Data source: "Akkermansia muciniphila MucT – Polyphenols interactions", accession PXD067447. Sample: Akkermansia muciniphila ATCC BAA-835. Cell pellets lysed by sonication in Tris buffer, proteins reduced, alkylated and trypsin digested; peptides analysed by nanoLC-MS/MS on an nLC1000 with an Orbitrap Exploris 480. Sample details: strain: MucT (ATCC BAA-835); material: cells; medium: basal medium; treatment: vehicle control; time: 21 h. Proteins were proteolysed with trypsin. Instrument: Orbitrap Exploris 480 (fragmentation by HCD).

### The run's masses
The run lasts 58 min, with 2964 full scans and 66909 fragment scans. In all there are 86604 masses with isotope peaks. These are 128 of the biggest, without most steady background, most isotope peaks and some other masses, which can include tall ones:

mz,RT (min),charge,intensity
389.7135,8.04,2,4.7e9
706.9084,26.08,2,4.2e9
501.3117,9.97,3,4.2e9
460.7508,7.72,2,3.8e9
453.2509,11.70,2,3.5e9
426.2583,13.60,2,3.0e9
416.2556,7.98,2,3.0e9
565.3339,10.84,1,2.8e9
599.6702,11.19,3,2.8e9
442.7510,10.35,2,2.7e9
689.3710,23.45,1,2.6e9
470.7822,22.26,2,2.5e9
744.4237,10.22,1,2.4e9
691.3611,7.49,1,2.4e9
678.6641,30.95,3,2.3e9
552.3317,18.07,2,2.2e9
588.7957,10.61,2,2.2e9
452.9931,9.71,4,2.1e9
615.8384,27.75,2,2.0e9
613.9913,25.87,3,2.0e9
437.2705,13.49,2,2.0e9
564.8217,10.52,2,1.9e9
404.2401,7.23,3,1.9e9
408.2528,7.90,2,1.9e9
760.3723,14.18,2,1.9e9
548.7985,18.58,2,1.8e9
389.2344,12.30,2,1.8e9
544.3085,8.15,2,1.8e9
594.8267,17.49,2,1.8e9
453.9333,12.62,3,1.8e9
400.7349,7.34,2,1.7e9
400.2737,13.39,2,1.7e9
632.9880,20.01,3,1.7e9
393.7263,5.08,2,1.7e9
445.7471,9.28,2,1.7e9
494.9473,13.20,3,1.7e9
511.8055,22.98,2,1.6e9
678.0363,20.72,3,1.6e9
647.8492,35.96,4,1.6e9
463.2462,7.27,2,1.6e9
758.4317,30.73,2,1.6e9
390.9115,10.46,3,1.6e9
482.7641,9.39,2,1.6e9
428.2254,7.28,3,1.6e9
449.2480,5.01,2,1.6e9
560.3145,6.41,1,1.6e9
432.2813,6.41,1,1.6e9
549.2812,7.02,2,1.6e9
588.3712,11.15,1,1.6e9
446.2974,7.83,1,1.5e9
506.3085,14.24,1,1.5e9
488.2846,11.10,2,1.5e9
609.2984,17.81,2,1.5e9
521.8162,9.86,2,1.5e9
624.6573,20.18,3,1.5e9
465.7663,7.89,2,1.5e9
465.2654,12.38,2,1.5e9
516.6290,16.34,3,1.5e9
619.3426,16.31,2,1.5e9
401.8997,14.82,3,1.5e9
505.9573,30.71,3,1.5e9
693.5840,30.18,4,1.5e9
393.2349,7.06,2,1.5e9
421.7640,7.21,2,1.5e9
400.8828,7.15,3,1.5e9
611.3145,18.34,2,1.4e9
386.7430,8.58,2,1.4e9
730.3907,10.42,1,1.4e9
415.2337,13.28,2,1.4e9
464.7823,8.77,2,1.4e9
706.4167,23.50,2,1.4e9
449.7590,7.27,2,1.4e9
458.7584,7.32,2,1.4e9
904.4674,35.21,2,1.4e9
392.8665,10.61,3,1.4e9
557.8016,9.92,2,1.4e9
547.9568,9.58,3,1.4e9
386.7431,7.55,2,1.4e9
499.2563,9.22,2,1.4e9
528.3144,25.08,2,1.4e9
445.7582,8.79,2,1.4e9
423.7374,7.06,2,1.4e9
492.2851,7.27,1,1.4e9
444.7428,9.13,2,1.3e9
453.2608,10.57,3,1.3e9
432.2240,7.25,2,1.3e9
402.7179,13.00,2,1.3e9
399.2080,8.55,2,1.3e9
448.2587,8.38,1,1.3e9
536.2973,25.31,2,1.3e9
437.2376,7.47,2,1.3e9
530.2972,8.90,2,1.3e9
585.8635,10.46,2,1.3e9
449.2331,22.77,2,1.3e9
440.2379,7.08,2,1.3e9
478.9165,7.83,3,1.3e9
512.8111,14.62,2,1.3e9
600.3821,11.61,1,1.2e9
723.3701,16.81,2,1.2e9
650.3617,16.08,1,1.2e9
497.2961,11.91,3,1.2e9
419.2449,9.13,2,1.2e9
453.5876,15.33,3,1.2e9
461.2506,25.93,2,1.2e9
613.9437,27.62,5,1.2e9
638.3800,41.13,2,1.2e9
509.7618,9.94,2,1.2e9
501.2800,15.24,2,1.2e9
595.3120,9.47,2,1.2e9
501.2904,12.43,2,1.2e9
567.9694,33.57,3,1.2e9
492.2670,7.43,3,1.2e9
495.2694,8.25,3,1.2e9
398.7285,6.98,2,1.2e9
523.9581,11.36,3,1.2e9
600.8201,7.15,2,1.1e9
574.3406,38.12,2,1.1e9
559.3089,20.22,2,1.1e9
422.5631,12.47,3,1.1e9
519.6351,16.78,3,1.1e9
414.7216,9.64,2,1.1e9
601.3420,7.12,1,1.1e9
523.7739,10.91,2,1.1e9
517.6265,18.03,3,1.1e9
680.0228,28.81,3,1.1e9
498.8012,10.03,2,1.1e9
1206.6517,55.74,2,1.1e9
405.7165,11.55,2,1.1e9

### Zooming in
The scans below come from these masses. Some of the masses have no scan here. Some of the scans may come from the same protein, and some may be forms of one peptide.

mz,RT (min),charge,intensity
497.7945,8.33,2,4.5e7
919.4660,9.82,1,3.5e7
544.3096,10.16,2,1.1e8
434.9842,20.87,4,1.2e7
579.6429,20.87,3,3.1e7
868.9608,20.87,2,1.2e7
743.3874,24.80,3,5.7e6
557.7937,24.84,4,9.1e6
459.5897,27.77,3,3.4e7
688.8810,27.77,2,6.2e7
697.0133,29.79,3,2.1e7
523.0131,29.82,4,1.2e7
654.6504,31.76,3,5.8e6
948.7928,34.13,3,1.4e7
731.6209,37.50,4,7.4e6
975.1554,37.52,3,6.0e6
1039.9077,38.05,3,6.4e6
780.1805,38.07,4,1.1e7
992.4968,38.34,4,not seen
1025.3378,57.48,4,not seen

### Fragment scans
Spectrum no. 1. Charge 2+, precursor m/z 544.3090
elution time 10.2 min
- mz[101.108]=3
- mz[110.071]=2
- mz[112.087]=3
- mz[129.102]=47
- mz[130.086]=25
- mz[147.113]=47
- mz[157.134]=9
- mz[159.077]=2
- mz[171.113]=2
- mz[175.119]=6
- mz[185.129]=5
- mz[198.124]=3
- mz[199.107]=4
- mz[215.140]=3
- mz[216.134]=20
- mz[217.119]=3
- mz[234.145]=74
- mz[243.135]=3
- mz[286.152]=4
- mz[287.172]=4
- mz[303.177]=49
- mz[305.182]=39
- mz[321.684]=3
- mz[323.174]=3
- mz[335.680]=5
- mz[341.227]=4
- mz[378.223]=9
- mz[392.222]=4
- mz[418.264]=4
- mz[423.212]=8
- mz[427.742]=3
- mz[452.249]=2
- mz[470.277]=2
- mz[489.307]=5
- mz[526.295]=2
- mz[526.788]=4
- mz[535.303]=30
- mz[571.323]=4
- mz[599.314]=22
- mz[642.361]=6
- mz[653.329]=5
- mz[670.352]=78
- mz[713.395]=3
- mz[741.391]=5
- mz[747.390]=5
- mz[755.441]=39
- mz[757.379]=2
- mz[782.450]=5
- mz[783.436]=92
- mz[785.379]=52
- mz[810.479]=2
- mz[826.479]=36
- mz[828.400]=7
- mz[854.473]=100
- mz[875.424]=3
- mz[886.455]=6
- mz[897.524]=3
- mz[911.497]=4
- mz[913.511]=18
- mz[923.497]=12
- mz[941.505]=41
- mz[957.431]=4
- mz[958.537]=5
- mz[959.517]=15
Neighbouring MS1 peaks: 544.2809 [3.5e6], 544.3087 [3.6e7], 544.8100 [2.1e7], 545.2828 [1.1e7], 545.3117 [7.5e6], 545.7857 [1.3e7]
Ranking:
* ALREEAIASK: high, 99%
Protein: Uncharacterized protein (Amuc_2112, B2UPP3)
Fragment matches: 101.108 Imm-K, 112.087 Imm-R-NH3, 129.102 y1-H2O, 130.086 y1-NH3, 147.113 y1, 157.134 a2, 159.077 AS internal, 185.129 b2, 216.134 y2-H2O, 217.119 y2-NH3, 234.145 y2, 286.152 RE internal, 287.172 y3-H2O, 305.182 y3, 335.680 b6(2+), 341.227 b3, 392.222 b7(2+), 418.264 y4, 427.742 b8(2+), 452.249 y8(2+), 470.277 b4, 489.307 y5, 535.303 parent-H2O(2+), 571.323 a5, 599.314 b5, 642.361 a6, 653.329 b6-NH3, 670.352 b6, 747.390 y7, 755.441 a7, 783.436 b7, 826.479 a8, 854.473 b8, 886.455 y8-NH3, 913.511 a9, 923.497 b9-H2O, 941.505 b9

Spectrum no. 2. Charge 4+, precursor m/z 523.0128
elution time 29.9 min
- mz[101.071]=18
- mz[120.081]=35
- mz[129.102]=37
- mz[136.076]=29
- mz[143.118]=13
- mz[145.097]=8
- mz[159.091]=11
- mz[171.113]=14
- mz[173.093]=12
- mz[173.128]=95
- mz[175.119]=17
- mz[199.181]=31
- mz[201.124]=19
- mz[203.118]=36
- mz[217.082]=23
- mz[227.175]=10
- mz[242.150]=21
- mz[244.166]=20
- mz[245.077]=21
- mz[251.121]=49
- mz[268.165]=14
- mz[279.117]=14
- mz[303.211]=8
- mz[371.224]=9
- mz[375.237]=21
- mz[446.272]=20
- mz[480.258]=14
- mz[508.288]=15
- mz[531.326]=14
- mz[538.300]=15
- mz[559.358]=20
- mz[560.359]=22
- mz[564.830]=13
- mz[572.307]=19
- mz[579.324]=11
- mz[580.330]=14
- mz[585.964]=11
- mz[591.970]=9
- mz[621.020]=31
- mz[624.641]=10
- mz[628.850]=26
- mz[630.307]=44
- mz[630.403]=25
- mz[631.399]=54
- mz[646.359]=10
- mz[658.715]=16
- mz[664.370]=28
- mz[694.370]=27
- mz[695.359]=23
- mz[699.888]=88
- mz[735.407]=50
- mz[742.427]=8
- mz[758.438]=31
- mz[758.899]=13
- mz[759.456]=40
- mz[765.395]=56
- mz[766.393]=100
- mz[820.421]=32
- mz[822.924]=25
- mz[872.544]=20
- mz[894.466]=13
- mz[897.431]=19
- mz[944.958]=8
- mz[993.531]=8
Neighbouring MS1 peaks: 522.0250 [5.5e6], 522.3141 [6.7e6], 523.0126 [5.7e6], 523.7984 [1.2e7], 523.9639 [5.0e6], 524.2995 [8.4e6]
Ranking:
* TVDEECYKKVEAYLDRK: fairly high, 90%
Protein: Uncharacterized protein (Amuc_2112, B2UPP3)
Fragment matches: 129.102 y1-H2O, 136.076 Imm-Y, 173.128 a2, 201.124 b2, 303.211 y2, 531.326 y4, 591.970 y14(3+), 630.307 y15(3+), 822.924 y13(2+), 894.466 y7, 944.958 y15(2+), 993.531 y8

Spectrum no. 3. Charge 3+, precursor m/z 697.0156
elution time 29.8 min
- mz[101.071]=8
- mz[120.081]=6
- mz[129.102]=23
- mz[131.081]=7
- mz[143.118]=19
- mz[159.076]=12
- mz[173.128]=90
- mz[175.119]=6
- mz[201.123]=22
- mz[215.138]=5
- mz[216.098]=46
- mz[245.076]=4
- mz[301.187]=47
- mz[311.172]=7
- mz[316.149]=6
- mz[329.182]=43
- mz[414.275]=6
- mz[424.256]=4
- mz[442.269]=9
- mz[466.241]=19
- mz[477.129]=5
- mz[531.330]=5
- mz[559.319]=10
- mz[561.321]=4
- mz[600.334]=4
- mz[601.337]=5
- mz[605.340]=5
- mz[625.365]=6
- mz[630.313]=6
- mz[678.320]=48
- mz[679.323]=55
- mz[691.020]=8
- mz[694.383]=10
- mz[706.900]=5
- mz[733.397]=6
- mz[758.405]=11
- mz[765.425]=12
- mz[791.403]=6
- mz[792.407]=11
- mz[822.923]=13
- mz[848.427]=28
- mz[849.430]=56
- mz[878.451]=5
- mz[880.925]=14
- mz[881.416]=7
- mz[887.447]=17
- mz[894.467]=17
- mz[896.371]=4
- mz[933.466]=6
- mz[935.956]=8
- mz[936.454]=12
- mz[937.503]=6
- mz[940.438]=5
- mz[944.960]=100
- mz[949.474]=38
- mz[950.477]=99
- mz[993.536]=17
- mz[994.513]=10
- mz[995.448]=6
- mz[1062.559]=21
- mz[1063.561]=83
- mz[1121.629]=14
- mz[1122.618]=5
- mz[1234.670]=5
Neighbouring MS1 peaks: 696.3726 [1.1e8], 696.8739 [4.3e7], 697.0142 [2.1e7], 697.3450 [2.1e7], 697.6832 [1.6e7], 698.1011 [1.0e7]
The same neutral mass as scan 2, in a different charge state and at about the same time. Shared peaks include that scan's b2, y4, y7, y8, y13(2+), y15(2+) and y15(3+).
Ranking:
* TVDEECYKKVEAYLDRK: high, 99%
Protein: Uncharacterized protein (Amuc_2112, B2UPP3)
Fragment matches: 129.102 y1-H2O, 173.128 a2, 201.123 b2, 316.149 b3, 477.129 DEEC internal, 531.330 y4, 561.321 y9(2+), 625.365 y10(2+), 630.313 y15(3+), 694.383 y5, 706.900 y11(2+), 758.405 y12(2+), 765.425 y6, 822.923 y13(2+), 887.447 y14(2+), 894.467 y7, 935.956 y15-H2O(2+), 936.454 y15-NH3(2+), 944.960 y15(2+), 993.536 y8, 1121.629 y9

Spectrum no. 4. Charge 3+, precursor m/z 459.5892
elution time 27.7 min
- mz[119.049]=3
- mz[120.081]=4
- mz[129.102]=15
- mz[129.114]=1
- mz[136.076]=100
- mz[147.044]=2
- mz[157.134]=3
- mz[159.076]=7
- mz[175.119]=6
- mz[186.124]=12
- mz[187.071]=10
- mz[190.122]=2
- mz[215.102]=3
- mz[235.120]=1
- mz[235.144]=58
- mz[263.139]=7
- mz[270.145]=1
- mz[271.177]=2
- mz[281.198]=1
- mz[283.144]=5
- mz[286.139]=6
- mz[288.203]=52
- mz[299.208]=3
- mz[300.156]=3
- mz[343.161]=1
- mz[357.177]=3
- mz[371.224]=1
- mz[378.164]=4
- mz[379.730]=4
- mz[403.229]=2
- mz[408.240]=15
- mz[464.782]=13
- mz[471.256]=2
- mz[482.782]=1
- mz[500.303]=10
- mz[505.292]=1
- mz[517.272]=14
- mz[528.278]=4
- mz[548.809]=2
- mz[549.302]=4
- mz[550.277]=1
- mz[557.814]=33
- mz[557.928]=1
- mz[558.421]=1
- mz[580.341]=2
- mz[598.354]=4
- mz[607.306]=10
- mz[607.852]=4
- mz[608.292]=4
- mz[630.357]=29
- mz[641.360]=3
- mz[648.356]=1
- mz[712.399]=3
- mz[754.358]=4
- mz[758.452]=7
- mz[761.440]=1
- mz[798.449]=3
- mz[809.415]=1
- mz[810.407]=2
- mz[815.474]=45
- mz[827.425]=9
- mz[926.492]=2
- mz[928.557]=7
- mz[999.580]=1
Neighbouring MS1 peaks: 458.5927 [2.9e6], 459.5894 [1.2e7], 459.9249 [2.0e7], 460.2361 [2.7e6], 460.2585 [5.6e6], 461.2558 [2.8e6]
Ranking:
* YVDALGKLNDLR: high, 99%
Protein: Uncharacterized protein (Amuc_2112, B2UPP3)
Fragment matches: 129.114 Imm-R, 136.076 Imm-Y, 159.076 DA-CO internal, 175.119 y1, 186.124 GK internal, 187.071 DA internal, 215.102 VD internal, 235.144 a2, 263.139 b2, 271.177 y2-NH3, 286.139 VDA internal, 288.203 y2, 299.208 LGK internal, 300.156 DAL internal, 343.161 LND internal, 357.177 DALG internal, 378.164 b3, 379.730 y6(2+), 403.229 y3, 408.240 y7(2+), 464.782 y8(2+), 471.256 KLND internal, 500.303 y9(2+), 517.272 y4, 548.809 y10-H2O(2+), 549.302 y10-NH3(2+), 557.814 y10(2+), 630.357 y5, 758.452 y6, 798.449 y7-NH3, 815.474 y7, 928.557 y8

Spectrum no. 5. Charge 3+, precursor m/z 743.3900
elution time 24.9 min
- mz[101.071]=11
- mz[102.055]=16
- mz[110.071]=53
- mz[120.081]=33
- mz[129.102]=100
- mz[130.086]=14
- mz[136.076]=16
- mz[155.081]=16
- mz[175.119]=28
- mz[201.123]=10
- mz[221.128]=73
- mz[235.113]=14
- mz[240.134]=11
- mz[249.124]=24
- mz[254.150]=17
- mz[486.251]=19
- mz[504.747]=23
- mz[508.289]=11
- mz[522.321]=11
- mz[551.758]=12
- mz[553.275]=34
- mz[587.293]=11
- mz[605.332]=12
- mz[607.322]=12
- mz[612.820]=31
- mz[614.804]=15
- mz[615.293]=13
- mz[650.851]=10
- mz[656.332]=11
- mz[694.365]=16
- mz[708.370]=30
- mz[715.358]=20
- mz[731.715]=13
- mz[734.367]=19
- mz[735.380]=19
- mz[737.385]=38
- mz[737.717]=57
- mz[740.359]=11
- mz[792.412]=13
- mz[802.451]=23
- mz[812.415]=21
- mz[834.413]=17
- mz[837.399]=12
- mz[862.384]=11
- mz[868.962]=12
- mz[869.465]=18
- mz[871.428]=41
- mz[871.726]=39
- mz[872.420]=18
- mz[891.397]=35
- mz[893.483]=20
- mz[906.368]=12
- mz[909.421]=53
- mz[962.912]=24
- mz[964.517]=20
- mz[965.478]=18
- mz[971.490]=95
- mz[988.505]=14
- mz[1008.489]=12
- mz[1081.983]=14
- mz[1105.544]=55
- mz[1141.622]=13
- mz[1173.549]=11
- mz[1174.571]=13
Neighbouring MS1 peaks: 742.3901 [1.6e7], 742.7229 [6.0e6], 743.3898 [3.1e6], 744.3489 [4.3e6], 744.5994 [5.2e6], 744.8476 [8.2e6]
Ranking:
* FSEKLLNKYPHYAEAYVR: fairly high, 90%
Protein: Uncharacterized protein (Amuc_2112, B2UPP3)
Fragment matches: 102.055 Imm-E, 110.071 Imm-H, 120.081 Imm-F, 136.076 Imm-Y, 175.119 y1, 504.747 y8(2+), 508.289 y4, 553.275 y9(2+), 605.332 b5, 694.365 y17(3+), 708.370 y6, 737.385 parent-H2O(3+), 737.717 parent-NH3(3+), 812.415 y13(2+), 868.962 y14(2+), 869.465 y14(2+)+i, 871.428 y7, 1008.489 y8, 1105.544 y9

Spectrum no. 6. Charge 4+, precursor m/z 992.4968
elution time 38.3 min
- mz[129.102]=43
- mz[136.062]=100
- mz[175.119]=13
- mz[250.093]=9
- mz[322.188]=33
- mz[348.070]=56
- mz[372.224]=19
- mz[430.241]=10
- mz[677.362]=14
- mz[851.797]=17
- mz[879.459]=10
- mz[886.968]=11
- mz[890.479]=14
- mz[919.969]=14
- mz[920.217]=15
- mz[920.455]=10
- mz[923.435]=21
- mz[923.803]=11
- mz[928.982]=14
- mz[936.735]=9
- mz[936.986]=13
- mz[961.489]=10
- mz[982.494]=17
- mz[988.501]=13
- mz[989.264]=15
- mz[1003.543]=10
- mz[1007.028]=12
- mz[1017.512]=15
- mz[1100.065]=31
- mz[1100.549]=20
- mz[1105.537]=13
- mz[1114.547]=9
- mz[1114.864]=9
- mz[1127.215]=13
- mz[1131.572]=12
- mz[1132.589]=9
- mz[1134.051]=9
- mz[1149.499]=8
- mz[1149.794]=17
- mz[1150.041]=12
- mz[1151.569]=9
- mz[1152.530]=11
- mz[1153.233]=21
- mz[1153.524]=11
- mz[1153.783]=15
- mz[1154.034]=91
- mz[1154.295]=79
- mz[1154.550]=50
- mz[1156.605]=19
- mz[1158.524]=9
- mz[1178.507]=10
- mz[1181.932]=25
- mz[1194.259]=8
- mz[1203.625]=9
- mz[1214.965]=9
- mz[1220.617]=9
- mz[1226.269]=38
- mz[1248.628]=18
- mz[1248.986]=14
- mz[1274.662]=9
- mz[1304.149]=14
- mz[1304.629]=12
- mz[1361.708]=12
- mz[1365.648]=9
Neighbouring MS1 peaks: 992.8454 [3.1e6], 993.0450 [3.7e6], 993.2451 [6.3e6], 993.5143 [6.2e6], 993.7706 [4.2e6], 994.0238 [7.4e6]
Ranking:
* KYPTVSEIGDSAITEDNLAGFLHEYMYRHGQLRR: low, 60%
Protein: Uncharacterized protein (Amuc_2112, B2UPP3), if the peptide is right
Fragment matches: 175.119 y1, 1017.512 y16(2+), 1220.617 a12, 1248.628 b12, 1361.708 b13

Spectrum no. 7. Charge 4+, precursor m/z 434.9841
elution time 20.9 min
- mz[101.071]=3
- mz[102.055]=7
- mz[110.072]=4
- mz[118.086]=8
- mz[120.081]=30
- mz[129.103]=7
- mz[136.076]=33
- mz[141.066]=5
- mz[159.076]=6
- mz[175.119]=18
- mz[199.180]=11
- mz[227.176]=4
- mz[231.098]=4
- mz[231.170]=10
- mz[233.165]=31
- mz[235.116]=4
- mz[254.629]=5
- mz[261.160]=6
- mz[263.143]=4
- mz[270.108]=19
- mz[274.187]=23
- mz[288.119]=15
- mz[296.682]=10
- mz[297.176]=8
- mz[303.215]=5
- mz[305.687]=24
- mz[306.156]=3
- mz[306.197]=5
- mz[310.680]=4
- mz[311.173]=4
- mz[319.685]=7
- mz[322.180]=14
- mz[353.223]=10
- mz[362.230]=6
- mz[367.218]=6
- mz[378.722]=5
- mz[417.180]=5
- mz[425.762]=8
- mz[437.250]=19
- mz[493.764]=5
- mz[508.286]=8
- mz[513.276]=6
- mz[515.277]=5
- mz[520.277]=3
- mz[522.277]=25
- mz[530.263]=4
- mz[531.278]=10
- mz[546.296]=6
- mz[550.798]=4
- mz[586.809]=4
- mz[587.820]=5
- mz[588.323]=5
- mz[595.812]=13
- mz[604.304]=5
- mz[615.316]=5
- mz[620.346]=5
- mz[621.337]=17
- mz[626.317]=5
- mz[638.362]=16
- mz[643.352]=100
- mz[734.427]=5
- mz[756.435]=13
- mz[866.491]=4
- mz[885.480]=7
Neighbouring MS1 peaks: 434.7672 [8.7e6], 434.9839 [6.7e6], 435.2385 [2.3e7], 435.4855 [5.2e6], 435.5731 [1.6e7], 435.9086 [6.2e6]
Ranking:
* LLNKYPHYAEAYVR: high, 99%
Protein: Uncharacterized protein (Amuc_2112, B2UPP3)
Fragment matches: 102.055 Imm-E, 110.072 Imm-H, 136.076 Imm-Y, 175.119 y1, 199.180 a2, 227.176 b2, 274.187 y2, 437.250 y3, 508.286 y4, 515.277 b8(2+), 550.798 b9(2+), 615.316 b10(2+), 866.491 b7
Likely co-fragmented peptide: LFGTEIPNEKR (3+, m/z 435.24): 261.160 b2, 303.215 y2, 546.296 y4, 643.352 y5, 756.435 y6, 885.480 y7

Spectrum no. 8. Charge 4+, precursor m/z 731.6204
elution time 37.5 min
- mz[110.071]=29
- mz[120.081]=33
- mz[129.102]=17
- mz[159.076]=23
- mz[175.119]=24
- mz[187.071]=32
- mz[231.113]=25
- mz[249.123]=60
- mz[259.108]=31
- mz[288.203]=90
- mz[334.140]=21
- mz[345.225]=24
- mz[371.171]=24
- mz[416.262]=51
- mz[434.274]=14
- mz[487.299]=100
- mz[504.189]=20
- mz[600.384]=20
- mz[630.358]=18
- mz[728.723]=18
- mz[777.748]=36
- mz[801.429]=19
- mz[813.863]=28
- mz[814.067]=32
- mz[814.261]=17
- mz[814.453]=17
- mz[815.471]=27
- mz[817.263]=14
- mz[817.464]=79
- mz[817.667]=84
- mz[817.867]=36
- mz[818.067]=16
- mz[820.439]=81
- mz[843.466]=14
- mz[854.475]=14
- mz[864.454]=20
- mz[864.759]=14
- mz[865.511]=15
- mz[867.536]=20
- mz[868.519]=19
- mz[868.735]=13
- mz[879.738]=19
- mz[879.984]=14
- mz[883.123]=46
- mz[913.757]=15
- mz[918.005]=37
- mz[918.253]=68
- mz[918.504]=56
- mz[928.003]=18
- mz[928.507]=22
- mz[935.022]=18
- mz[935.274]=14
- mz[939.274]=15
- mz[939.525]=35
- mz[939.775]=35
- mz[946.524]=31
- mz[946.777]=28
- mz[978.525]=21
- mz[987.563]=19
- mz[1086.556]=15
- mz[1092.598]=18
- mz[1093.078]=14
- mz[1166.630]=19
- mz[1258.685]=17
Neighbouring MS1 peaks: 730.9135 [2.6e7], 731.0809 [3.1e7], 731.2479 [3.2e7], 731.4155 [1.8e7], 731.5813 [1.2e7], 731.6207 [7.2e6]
Against scan 4, the neutral mass is about 1546.71 Da heavier. Shared peaks include scan 4's y1, y2, y5 and y7.
Ranking:
* EFGMGAFDLTHQGRYVDALGKLNDLR: fairly high, 90%
Protein: Uncharacterized protein (Amuc_2112, B2UPP3)
Fragment matches: 110.071 Imm-H, 120.081 Imm-F, 175.119 y1, 249.123 a2, 259.108 b2-H2O, 288.203 y2, 334.140 b3, 504.189 b5-H2O, 630.358 y5, 728.723 y19(3+), 777.748 y20(3+), 801.429 y21(3+), 815.471 y7, 820.439 y22(3+), 883.123 y24(3+), 928.003 y16(2+), 928.507 y16(2+)+i, 978.525 y17(2+), 1092.598 y19(2+)

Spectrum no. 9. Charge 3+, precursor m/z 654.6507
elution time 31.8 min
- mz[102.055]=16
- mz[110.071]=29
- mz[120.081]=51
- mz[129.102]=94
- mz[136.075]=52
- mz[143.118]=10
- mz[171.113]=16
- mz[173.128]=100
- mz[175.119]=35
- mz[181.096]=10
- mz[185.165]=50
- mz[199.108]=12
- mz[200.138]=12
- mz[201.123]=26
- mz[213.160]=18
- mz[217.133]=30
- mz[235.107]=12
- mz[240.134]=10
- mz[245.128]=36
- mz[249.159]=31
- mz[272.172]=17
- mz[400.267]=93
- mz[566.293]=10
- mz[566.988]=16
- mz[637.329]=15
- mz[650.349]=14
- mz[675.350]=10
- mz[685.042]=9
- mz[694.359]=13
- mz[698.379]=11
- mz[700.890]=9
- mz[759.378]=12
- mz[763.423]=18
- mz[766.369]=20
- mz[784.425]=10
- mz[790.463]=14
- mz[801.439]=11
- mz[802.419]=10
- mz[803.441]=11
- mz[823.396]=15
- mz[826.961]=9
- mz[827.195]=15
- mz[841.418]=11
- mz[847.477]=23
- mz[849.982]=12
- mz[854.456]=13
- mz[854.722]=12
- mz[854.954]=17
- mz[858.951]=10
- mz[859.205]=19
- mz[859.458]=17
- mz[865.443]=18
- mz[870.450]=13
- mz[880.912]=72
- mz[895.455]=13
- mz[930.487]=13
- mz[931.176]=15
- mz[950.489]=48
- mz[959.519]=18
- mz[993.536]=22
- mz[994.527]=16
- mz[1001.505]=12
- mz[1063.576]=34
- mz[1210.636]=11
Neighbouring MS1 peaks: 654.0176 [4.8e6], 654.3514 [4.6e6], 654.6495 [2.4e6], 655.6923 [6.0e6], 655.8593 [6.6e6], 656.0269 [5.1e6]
Ranking:
* TVDEECYKKVEAYLDR as its M+1 isotope: high, 99%
Protein: Uncharacterized protein (Amuc_2112, B2UPP3)
Fragment matches: 102.055 Imm-E, 136.075 Imm-Y, 173.128 a2, 175.119 y1, 201.123 b2, 566.293 y4, 637.329 y5, 694.359 y11(2+), 766.369 y6, 823.396 y13(2+), 865.443 y7, 880.912 y14(2+), 993.536 y8

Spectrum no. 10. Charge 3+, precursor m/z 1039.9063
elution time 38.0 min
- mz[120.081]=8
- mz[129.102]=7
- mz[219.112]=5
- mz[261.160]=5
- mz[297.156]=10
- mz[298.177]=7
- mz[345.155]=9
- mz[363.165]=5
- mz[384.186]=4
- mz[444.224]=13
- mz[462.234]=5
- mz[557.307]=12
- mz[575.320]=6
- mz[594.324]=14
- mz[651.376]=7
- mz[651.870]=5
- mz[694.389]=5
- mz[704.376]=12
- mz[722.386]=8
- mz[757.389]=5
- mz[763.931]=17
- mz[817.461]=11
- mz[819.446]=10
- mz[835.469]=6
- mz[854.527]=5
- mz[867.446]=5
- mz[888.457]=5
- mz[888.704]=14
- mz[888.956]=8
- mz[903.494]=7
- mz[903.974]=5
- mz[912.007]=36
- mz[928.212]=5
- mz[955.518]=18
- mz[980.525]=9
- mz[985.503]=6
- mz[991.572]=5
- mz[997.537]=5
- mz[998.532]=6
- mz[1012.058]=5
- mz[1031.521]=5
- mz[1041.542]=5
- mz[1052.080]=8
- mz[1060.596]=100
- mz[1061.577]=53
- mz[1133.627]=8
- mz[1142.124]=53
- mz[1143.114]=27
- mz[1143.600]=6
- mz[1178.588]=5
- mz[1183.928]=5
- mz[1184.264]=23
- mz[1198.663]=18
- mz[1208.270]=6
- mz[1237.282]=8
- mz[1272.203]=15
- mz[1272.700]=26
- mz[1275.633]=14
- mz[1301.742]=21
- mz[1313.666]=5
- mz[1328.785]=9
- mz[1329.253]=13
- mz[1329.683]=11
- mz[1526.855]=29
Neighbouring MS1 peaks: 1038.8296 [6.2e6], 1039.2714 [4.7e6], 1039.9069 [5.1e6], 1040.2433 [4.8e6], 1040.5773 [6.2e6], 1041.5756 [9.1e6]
Ranking:
* GFGTVLFLYPLSPAQPQPAAAHAQALRPAK: fairly high, 90%
Protein: Uncharacterized protein (Amuc_2112, B2UPP3)
Fragment matches: 120.081 Imm-F, 129.102 y1-H2O, 261.160 LF internal, 297.156 PAQ internal, 298.177 y3-NH3, 345.155 b4-H2O, 363.165 b4, 384.186 SPAQ internal, 444.224 b5-H2O, 462.234 b5, 557.307 b6-H2O, 575.320 b6, 594.324 PLSPAQ internal, 651.376 y13(2+), 694.389 a7, 704.376 b7-H2O, 722.386 b7, 763.931 y15(2+), 817.461 b8-H2O, 819.446 y16-NH3(2+), 835.469 b8, 854.527 y8, 903.494 y18-NH3(2+), 912.007 y18(2+), 955.518 y19(2+), 980.525 b9-H2O, 991.572 y9, 998.532 b9, 1012.058 y20(2+), 1052.080 y21-NH3(2+), 1060.596 y21(2+), 1142.124 y22(2+), 1198.663 y23(2+), 1272.203 y24(2+), 1272.700 y24(2+)+i, 1301.742 y13, 1526.855 y15

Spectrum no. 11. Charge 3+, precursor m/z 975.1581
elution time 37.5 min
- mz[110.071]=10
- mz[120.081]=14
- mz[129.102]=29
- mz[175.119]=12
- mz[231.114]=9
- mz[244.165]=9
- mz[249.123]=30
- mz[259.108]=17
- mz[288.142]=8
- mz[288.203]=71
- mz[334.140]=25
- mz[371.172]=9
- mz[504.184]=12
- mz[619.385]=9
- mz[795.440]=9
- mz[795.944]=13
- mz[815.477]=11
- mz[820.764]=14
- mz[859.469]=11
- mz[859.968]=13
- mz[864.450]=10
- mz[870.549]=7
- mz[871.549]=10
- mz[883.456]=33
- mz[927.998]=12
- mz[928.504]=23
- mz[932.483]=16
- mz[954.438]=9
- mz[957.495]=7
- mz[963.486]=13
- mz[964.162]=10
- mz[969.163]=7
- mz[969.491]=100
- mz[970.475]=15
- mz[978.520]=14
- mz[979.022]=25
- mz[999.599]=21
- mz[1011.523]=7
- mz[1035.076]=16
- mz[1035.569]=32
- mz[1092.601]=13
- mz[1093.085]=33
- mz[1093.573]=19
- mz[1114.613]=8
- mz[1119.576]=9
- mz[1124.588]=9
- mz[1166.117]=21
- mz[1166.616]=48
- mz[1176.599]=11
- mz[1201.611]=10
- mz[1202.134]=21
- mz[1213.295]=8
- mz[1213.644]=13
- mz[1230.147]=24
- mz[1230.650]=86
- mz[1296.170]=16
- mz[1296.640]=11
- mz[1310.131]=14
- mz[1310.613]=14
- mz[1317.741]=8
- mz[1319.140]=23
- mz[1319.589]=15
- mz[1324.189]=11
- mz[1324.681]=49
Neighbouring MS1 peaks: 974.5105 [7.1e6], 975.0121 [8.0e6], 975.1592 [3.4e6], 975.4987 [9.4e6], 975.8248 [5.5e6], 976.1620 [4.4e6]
The same neutral mass as scan 8, in a different charge state and at about the same time. Recurring here: that scan's b3, y1, y2, y7, y16(2+), y17(2+) and y19(2+).
Ranking:
* EFGMGAFDLTHQGRYVDALGKLNDLR: high, 99%
Protein: Uncharacterized protein (Amuc_2112, B2UPP3)
Fragment matches: 110.071 Imm-H, 120.081 Imm-F, 175.119 y1, 249.123 a2, 259.108 b2-H2O, 288.203 y2, 334.140 b3, 504.184 b5-H2O, 795.440 y14(2+), 795.944 y14(2+)+i, 815.477 y7, 859.469 y15(2+), 859.968 y15(2+)+i, 927.998 y16(2+), 928.504 y16(2+)+i, 954.438 b17-NH3(2+), 969.163 parent-H2O(3+), 969.491 parent-NH3(3+), 978.520 y17(2+), 979.022 y17(2+)+i, 999.599 y9, 1035.076 y18(2+), 1035.569 y18(2+)+i, 1092.601 y19(2+), 1114.613 y10, 1166.117 y20(2+), 1166.616 y20(2+)+i, 1201.611 y21(2+), 1230.147 y22(2+), 1310.131 b24-NH3(2+), 1324.189 y24(2+)

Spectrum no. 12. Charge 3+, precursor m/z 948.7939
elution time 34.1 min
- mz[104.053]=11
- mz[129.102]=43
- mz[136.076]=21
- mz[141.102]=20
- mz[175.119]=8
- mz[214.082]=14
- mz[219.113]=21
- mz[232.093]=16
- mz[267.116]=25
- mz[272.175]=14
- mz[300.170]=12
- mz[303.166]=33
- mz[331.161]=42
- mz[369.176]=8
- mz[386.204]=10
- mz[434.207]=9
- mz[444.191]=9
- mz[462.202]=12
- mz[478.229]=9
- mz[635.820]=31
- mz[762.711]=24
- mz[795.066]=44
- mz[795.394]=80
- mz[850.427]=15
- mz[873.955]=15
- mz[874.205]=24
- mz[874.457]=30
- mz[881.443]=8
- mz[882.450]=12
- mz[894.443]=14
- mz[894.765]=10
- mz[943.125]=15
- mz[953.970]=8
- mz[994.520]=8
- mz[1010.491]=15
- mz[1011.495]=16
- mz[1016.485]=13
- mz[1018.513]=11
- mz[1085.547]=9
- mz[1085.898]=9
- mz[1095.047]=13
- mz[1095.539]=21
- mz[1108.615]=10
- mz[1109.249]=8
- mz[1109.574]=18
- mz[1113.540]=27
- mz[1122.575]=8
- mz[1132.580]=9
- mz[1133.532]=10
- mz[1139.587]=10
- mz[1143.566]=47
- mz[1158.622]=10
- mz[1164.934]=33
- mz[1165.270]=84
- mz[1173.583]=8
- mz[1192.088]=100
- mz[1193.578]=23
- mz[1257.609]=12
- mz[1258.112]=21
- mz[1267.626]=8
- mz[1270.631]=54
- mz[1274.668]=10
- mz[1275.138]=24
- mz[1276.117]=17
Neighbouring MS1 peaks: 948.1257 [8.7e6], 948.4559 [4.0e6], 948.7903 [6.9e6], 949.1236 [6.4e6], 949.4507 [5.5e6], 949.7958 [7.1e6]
Ranking:
* SSGVMPPPADLYCAGKPPVNWYGNAPR: fairly high, 90%
Protein: Uncharacterized protein (Amuc_2112, B2UPP3)
Fragment matches: 104.053 Imm-M, 136.076 Imm-Y, 175.119 y1, 214.082 b3-H2O, 232.093 b3, 272.175 y2, 303.166 a4, 331.161 b4, 434.207 a5, 444.191 b5-H2O, 462.202 b5, 478.229 PPPAD internal, 635.820 y11(2+), 943.125 parent-NH3(3+), 1143.566 y21(2+), 1173.583 y10, 1192.088 y22(2+), 1257.609 y23(2+), 1258.112 y23(2+)+i, 1270.631 y11

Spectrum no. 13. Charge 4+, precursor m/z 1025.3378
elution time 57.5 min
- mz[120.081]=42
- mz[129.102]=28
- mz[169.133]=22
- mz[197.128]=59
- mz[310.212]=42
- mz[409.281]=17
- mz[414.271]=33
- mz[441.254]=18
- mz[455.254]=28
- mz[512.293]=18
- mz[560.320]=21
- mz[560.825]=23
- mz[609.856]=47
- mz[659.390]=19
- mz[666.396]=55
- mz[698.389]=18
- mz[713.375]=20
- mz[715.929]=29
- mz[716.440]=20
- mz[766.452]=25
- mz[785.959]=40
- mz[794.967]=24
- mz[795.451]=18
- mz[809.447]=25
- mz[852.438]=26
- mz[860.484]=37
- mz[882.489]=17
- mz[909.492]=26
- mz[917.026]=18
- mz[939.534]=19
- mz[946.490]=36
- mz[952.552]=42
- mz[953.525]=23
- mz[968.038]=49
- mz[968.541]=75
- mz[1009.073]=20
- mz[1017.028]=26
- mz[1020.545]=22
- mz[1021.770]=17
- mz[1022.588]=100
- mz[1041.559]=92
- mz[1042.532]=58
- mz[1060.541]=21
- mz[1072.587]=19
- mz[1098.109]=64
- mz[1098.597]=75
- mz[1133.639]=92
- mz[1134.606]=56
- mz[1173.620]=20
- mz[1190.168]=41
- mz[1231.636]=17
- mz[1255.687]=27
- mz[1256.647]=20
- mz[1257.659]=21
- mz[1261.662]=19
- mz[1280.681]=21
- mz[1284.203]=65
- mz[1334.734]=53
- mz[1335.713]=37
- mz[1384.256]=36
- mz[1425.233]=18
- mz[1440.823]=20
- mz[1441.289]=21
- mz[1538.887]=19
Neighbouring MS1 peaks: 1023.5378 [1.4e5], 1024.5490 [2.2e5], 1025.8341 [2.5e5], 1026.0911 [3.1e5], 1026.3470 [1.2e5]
Ranking:
* VKHSGGFPVIPVIVTGMLALFGFLGYQILKDKEEPVAK: fairly high, 90%
Protein: Uncharacterized protein (Amuc_2112, B2UPP3)
Fragment matches: 120.081 Imm-F, 129.102 y1-H2O, 169.133 PV-CO internal, 197.128 PV internal, 310.212 PVI internal, 409.281 VIPV internal, 414.271 y4, 455.254 b9(2+), 560.320 b11(2+), 560.825 b11(2+)+i, 609.856 b12(2+), 666.396 b13(2+), 713.375 b7, 715.929 b14(2+), 766.452 b15(2+), 785.959 b16-H2O(2+), 794.967 b16(2+), 809.447 y14(2+), 860.484 b17(2+), 909.492 b9, 917.026 b18(2+), 939.534 y16(2+), 952.552 b19(2+), 968.038 y17(2+), 968.541 y36(4+), 1009.073 b20(2+), 1022.588 b10, 1041.559 y18(2+), 1098.109 y19(2+), 1133.639 y20(2+), 1190.168 y21(2+), 1255.687 y22(2+), 1284.203 y23(2+), 1334.734 y24(2+), 1384.256 y25(2+), 1440.823 y26(2+), 1538.887 y28(2+)

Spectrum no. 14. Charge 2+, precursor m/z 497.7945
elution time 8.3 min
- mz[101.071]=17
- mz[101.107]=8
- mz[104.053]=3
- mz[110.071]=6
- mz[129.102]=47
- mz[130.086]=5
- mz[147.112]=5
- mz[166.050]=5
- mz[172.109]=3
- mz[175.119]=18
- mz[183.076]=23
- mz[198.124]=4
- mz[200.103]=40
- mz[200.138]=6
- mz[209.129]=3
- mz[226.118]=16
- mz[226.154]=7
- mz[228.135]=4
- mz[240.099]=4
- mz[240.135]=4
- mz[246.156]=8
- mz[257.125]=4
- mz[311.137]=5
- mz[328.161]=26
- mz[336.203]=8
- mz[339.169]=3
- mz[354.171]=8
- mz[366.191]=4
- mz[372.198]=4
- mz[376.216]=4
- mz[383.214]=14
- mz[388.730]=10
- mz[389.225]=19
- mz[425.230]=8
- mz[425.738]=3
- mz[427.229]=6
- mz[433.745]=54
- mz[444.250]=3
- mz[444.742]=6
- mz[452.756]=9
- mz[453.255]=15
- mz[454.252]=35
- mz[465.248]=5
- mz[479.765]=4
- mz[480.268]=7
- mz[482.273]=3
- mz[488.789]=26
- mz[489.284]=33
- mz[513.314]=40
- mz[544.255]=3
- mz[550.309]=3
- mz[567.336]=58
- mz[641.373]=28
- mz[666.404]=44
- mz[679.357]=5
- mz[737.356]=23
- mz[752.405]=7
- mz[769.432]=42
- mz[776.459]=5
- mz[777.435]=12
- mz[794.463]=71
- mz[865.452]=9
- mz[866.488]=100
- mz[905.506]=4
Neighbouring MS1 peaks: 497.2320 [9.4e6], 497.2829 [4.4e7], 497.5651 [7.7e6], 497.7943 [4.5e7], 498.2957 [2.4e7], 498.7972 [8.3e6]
Ranking:
* KPQQPQLR: high, 99%
Protein: Uncharacterized protein (Amuc_2112, B2UPP3)
Fragment matches: 101.071 Imm-Q, 101.107 a1, 175.119 y1, 209.129 b2-NH3, 226.154 b2, 336.203 b3-H2O, 425.230 y7-NH3(2+), 433.745 y7(2+), 465.248 b4-NH3, 482.273 b4, 488.789 parent-H2O(2+), 489.284 parent-NH3(2+), 513.314 y4, 641.373 y5, 752.405 y6-NH3, 769.432 y6, 866.488 y7

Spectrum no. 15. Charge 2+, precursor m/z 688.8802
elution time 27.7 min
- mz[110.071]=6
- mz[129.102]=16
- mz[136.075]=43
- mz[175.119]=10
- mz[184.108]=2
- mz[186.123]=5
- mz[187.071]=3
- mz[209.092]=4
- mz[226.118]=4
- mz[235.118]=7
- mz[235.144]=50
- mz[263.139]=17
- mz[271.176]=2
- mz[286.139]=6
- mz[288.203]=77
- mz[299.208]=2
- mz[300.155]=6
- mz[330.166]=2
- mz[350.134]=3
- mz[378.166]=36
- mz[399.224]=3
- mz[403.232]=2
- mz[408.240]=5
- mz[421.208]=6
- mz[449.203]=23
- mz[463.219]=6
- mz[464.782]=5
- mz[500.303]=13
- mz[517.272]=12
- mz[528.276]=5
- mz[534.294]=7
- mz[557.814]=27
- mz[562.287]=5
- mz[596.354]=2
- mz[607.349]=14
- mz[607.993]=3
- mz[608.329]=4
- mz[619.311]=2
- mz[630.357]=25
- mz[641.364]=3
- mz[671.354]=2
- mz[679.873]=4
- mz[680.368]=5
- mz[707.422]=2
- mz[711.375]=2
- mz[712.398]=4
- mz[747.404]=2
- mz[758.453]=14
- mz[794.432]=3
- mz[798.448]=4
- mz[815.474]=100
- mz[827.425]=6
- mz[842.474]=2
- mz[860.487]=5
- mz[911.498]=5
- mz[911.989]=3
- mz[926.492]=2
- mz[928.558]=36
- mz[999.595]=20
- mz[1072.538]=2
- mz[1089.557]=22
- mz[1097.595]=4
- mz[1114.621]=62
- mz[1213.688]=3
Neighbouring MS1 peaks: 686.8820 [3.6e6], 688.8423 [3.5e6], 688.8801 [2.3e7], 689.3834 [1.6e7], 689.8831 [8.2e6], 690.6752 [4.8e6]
Same neutral mass as scan 4, at another charge and at about the same time. Recurring here: scan 4's y5, y6, y7, y7(2+), y8, y8(2+), y9(2+) and y10(2+).
Ranking:
* YVDALGKLNDLR: high, 99%
Protein: Uncharacterized protein (Amuc_2112, B2UPP3)
Fragment matches: 136.075 Imm-Y, 175.119 y1, 186.123 GK internal, 187.071 DA internal, 235.144 a2, 263.139 b2, 271.176 y2-NH3, 286.139 VDA internal, 288.203 y2, 299.208 LGK internal, 300.155 DAL internal, 378.166 b3, 399.224 VDAL internal, 403.232 y3, 408.240 y7(2+), 421.208 a4, 449.203 b4, 464.782 y8(2+), 500.303 y9(2+), 517.272 y4, 534.294 a5, 557.814 y10(2+), 562.287 b5, 607.349 y11(2+), 619.311 b6, 630.357 y5, 679.873 parent-H2O(2+), 680.368 parent-NH3(2+), 747.404 b7, 758.453 y6, 798.448 y7-NH3, 815.474 y7, 842.474 b8-H2O, 860.487 b8, 928.558 y8, 999.595 y9, 1072.538 b10-NH3, 1089.557 b10, 1097.595 y10-NH3, 1114.621 y10, 1213.688 y11

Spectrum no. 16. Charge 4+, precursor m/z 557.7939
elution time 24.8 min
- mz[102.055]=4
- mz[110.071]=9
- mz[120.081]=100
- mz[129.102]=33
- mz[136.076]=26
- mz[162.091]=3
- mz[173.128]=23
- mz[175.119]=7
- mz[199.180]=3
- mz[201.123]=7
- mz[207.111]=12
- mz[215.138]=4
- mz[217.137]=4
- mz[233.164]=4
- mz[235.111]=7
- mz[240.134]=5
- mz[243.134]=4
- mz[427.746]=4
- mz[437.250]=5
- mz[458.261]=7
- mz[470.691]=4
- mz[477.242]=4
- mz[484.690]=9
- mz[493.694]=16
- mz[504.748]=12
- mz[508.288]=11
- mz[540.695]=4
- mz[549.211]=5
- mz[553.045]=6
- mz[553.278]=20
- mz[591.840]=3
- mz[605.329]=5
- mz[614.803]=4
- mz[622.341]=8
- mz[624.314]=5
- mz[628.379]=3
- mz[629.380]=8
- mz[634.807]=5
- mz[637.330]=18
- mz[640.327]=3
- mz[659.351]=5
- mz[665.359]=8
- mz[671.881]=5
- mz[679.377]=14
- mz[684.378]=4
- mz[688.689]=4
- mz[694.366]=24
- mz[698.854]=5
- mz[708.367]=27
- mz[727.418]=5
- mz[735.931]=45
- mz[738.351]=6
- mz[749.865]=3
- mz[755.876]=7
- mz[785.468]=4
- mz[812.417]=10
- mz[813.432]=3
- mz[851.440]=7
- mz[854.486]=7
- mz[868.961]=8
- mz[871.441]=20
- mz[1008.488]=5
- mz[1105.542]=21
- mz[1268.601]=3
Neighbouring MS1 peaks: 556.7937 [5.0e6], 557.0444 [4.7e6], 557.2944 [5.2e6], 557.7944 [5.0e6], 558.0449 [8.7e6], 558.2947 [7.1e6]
The same neutral mass as scan 5, at another charge and at about the same time. The peaks in common include that scan's y6, y8, y8(2+), y9, y9(2+), y13(2+), y14(2+) and y17(3+).
Ranking:
* FSEKLLNKYPHYAEAYVR: high, 99%
Protein: Uncharacterized protein (Amuc_2112, B2UPP3)
Fragment matches: 102.055 Imm-E, 110.071 Imm-H, 120.081 Imm-F, 136.076 Imm-Y, 175.119 y1, 207.111 a2, 437.250 y3, 458.261 SEKL internal, 504.748 y8(2+), 508.288 y4, 553.278 y9(2+), 605.329 b5, 622.341 y15(3+), 634.807 y10(2+), 637.330 y5, 665.359 y16(3+), 694.366 y17(3+), 698.854 y11(2+), 708.367 y6, 755.876 y12(2+), 812.417 y13(2+), 868.961 y14(2+), 1008.488 y8, 1105.542 y9, 1268.601 y10
Likely co-fragmented peptide: YTLNFSSGAR (2+, m/z 558.28): 477.242 y5, 624.314 y6, 738.351 y7, 851.440 y8

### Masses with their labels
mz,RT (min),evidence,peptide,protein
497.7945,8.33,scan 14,KPQQPQLR,Uncharacterized protein (B2UPP3)
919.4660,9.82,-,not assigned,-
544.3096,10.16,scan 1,ALREEAIASK,Uncharacterized protein (B2UPP3)
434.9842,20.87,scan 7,LLNKYPHYAEAYVR,Uncharacterized protein (B2UPP3)
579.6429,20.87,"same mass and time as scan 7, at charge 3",LLNKYPHYAEAYVR,Uncharacterized protein (B2UPP3)
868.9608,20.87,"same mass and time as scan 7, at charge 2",LLNKYPHYAEAYVR,Uncharacterized protein (B2UPP3)
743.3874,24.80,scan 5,FSEKLLNKYPHYAEAYVR,Uncharacterized protein (B2UPP3)
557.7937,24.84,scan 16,FSEKLLNKYPHYAEAYVR,Uncharacterized protein (B2UPP3)
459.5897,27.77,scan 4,YVDALGKLNDLR,Uncharacterized protein (B2UPP3)
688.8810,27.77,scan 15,YVDALGKLNDLR,Uncharacterized protein (B2UPP3)
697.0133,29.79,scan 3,TVDEECYKKVEAYLDRK,Uncharacterized protein (B2UPP3)
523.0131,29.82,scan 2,TVDEECYKKVEAYLDRK,Uncharacterized protein (B2UPP3)
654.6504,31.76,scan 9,TVDEECYKKVEAYLDR as its M+1 isotope,Uncharacterized protein (B2UPP3)
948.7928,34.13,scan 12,SSGVMPPPADLYCAGKPPVNWYGNAPR,Uncharacterized protein (B2UPP3)
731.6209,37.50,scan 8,EFGMGAFDLTHQGRYVDALGKLNDLR,Uncharacterized protein (B2UPP3)
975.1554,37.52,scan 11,EFGMGAFDLTHQGRYVDALGKLNDLR,Uncharacterized protein (B2UPP3)
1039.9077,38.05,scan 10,GFGTVLFLYPLSPAQPQPAAAHAQALRPAK,Uncharacterized protein (B2UPP3)
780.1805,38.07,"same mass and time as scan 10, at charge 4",GFGTVLFLYPLSPAQPQPAAAHAQALRPAK,Uncharacterized protein (B2UPP3)
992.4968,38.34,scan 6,KYPTVSEIGDSAITEDNLAGFLHEYMYRHGQLRR (uncertain),"Uncharacterized protein (B2UPP3), if the peptide is right"
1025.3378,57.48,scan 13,VKHSGGFPVIPVIVTGMLALFGFLGYQILKDKEEPVAK,Uncharacterized protein (B2UPP3)

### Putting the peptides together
- Scans 1, 2, 3, 4, 5, 7, 8, 9, 10, 11, 12, 13, 14, 15 and 16: 11 peptides of Uncharacterized protein (Amuc_2112, B2UPP3). These scans cover residues 94-131, 147-184, 248-257, 260-277 and 347-416 of its 969 residues. Scan 6 may belong here too.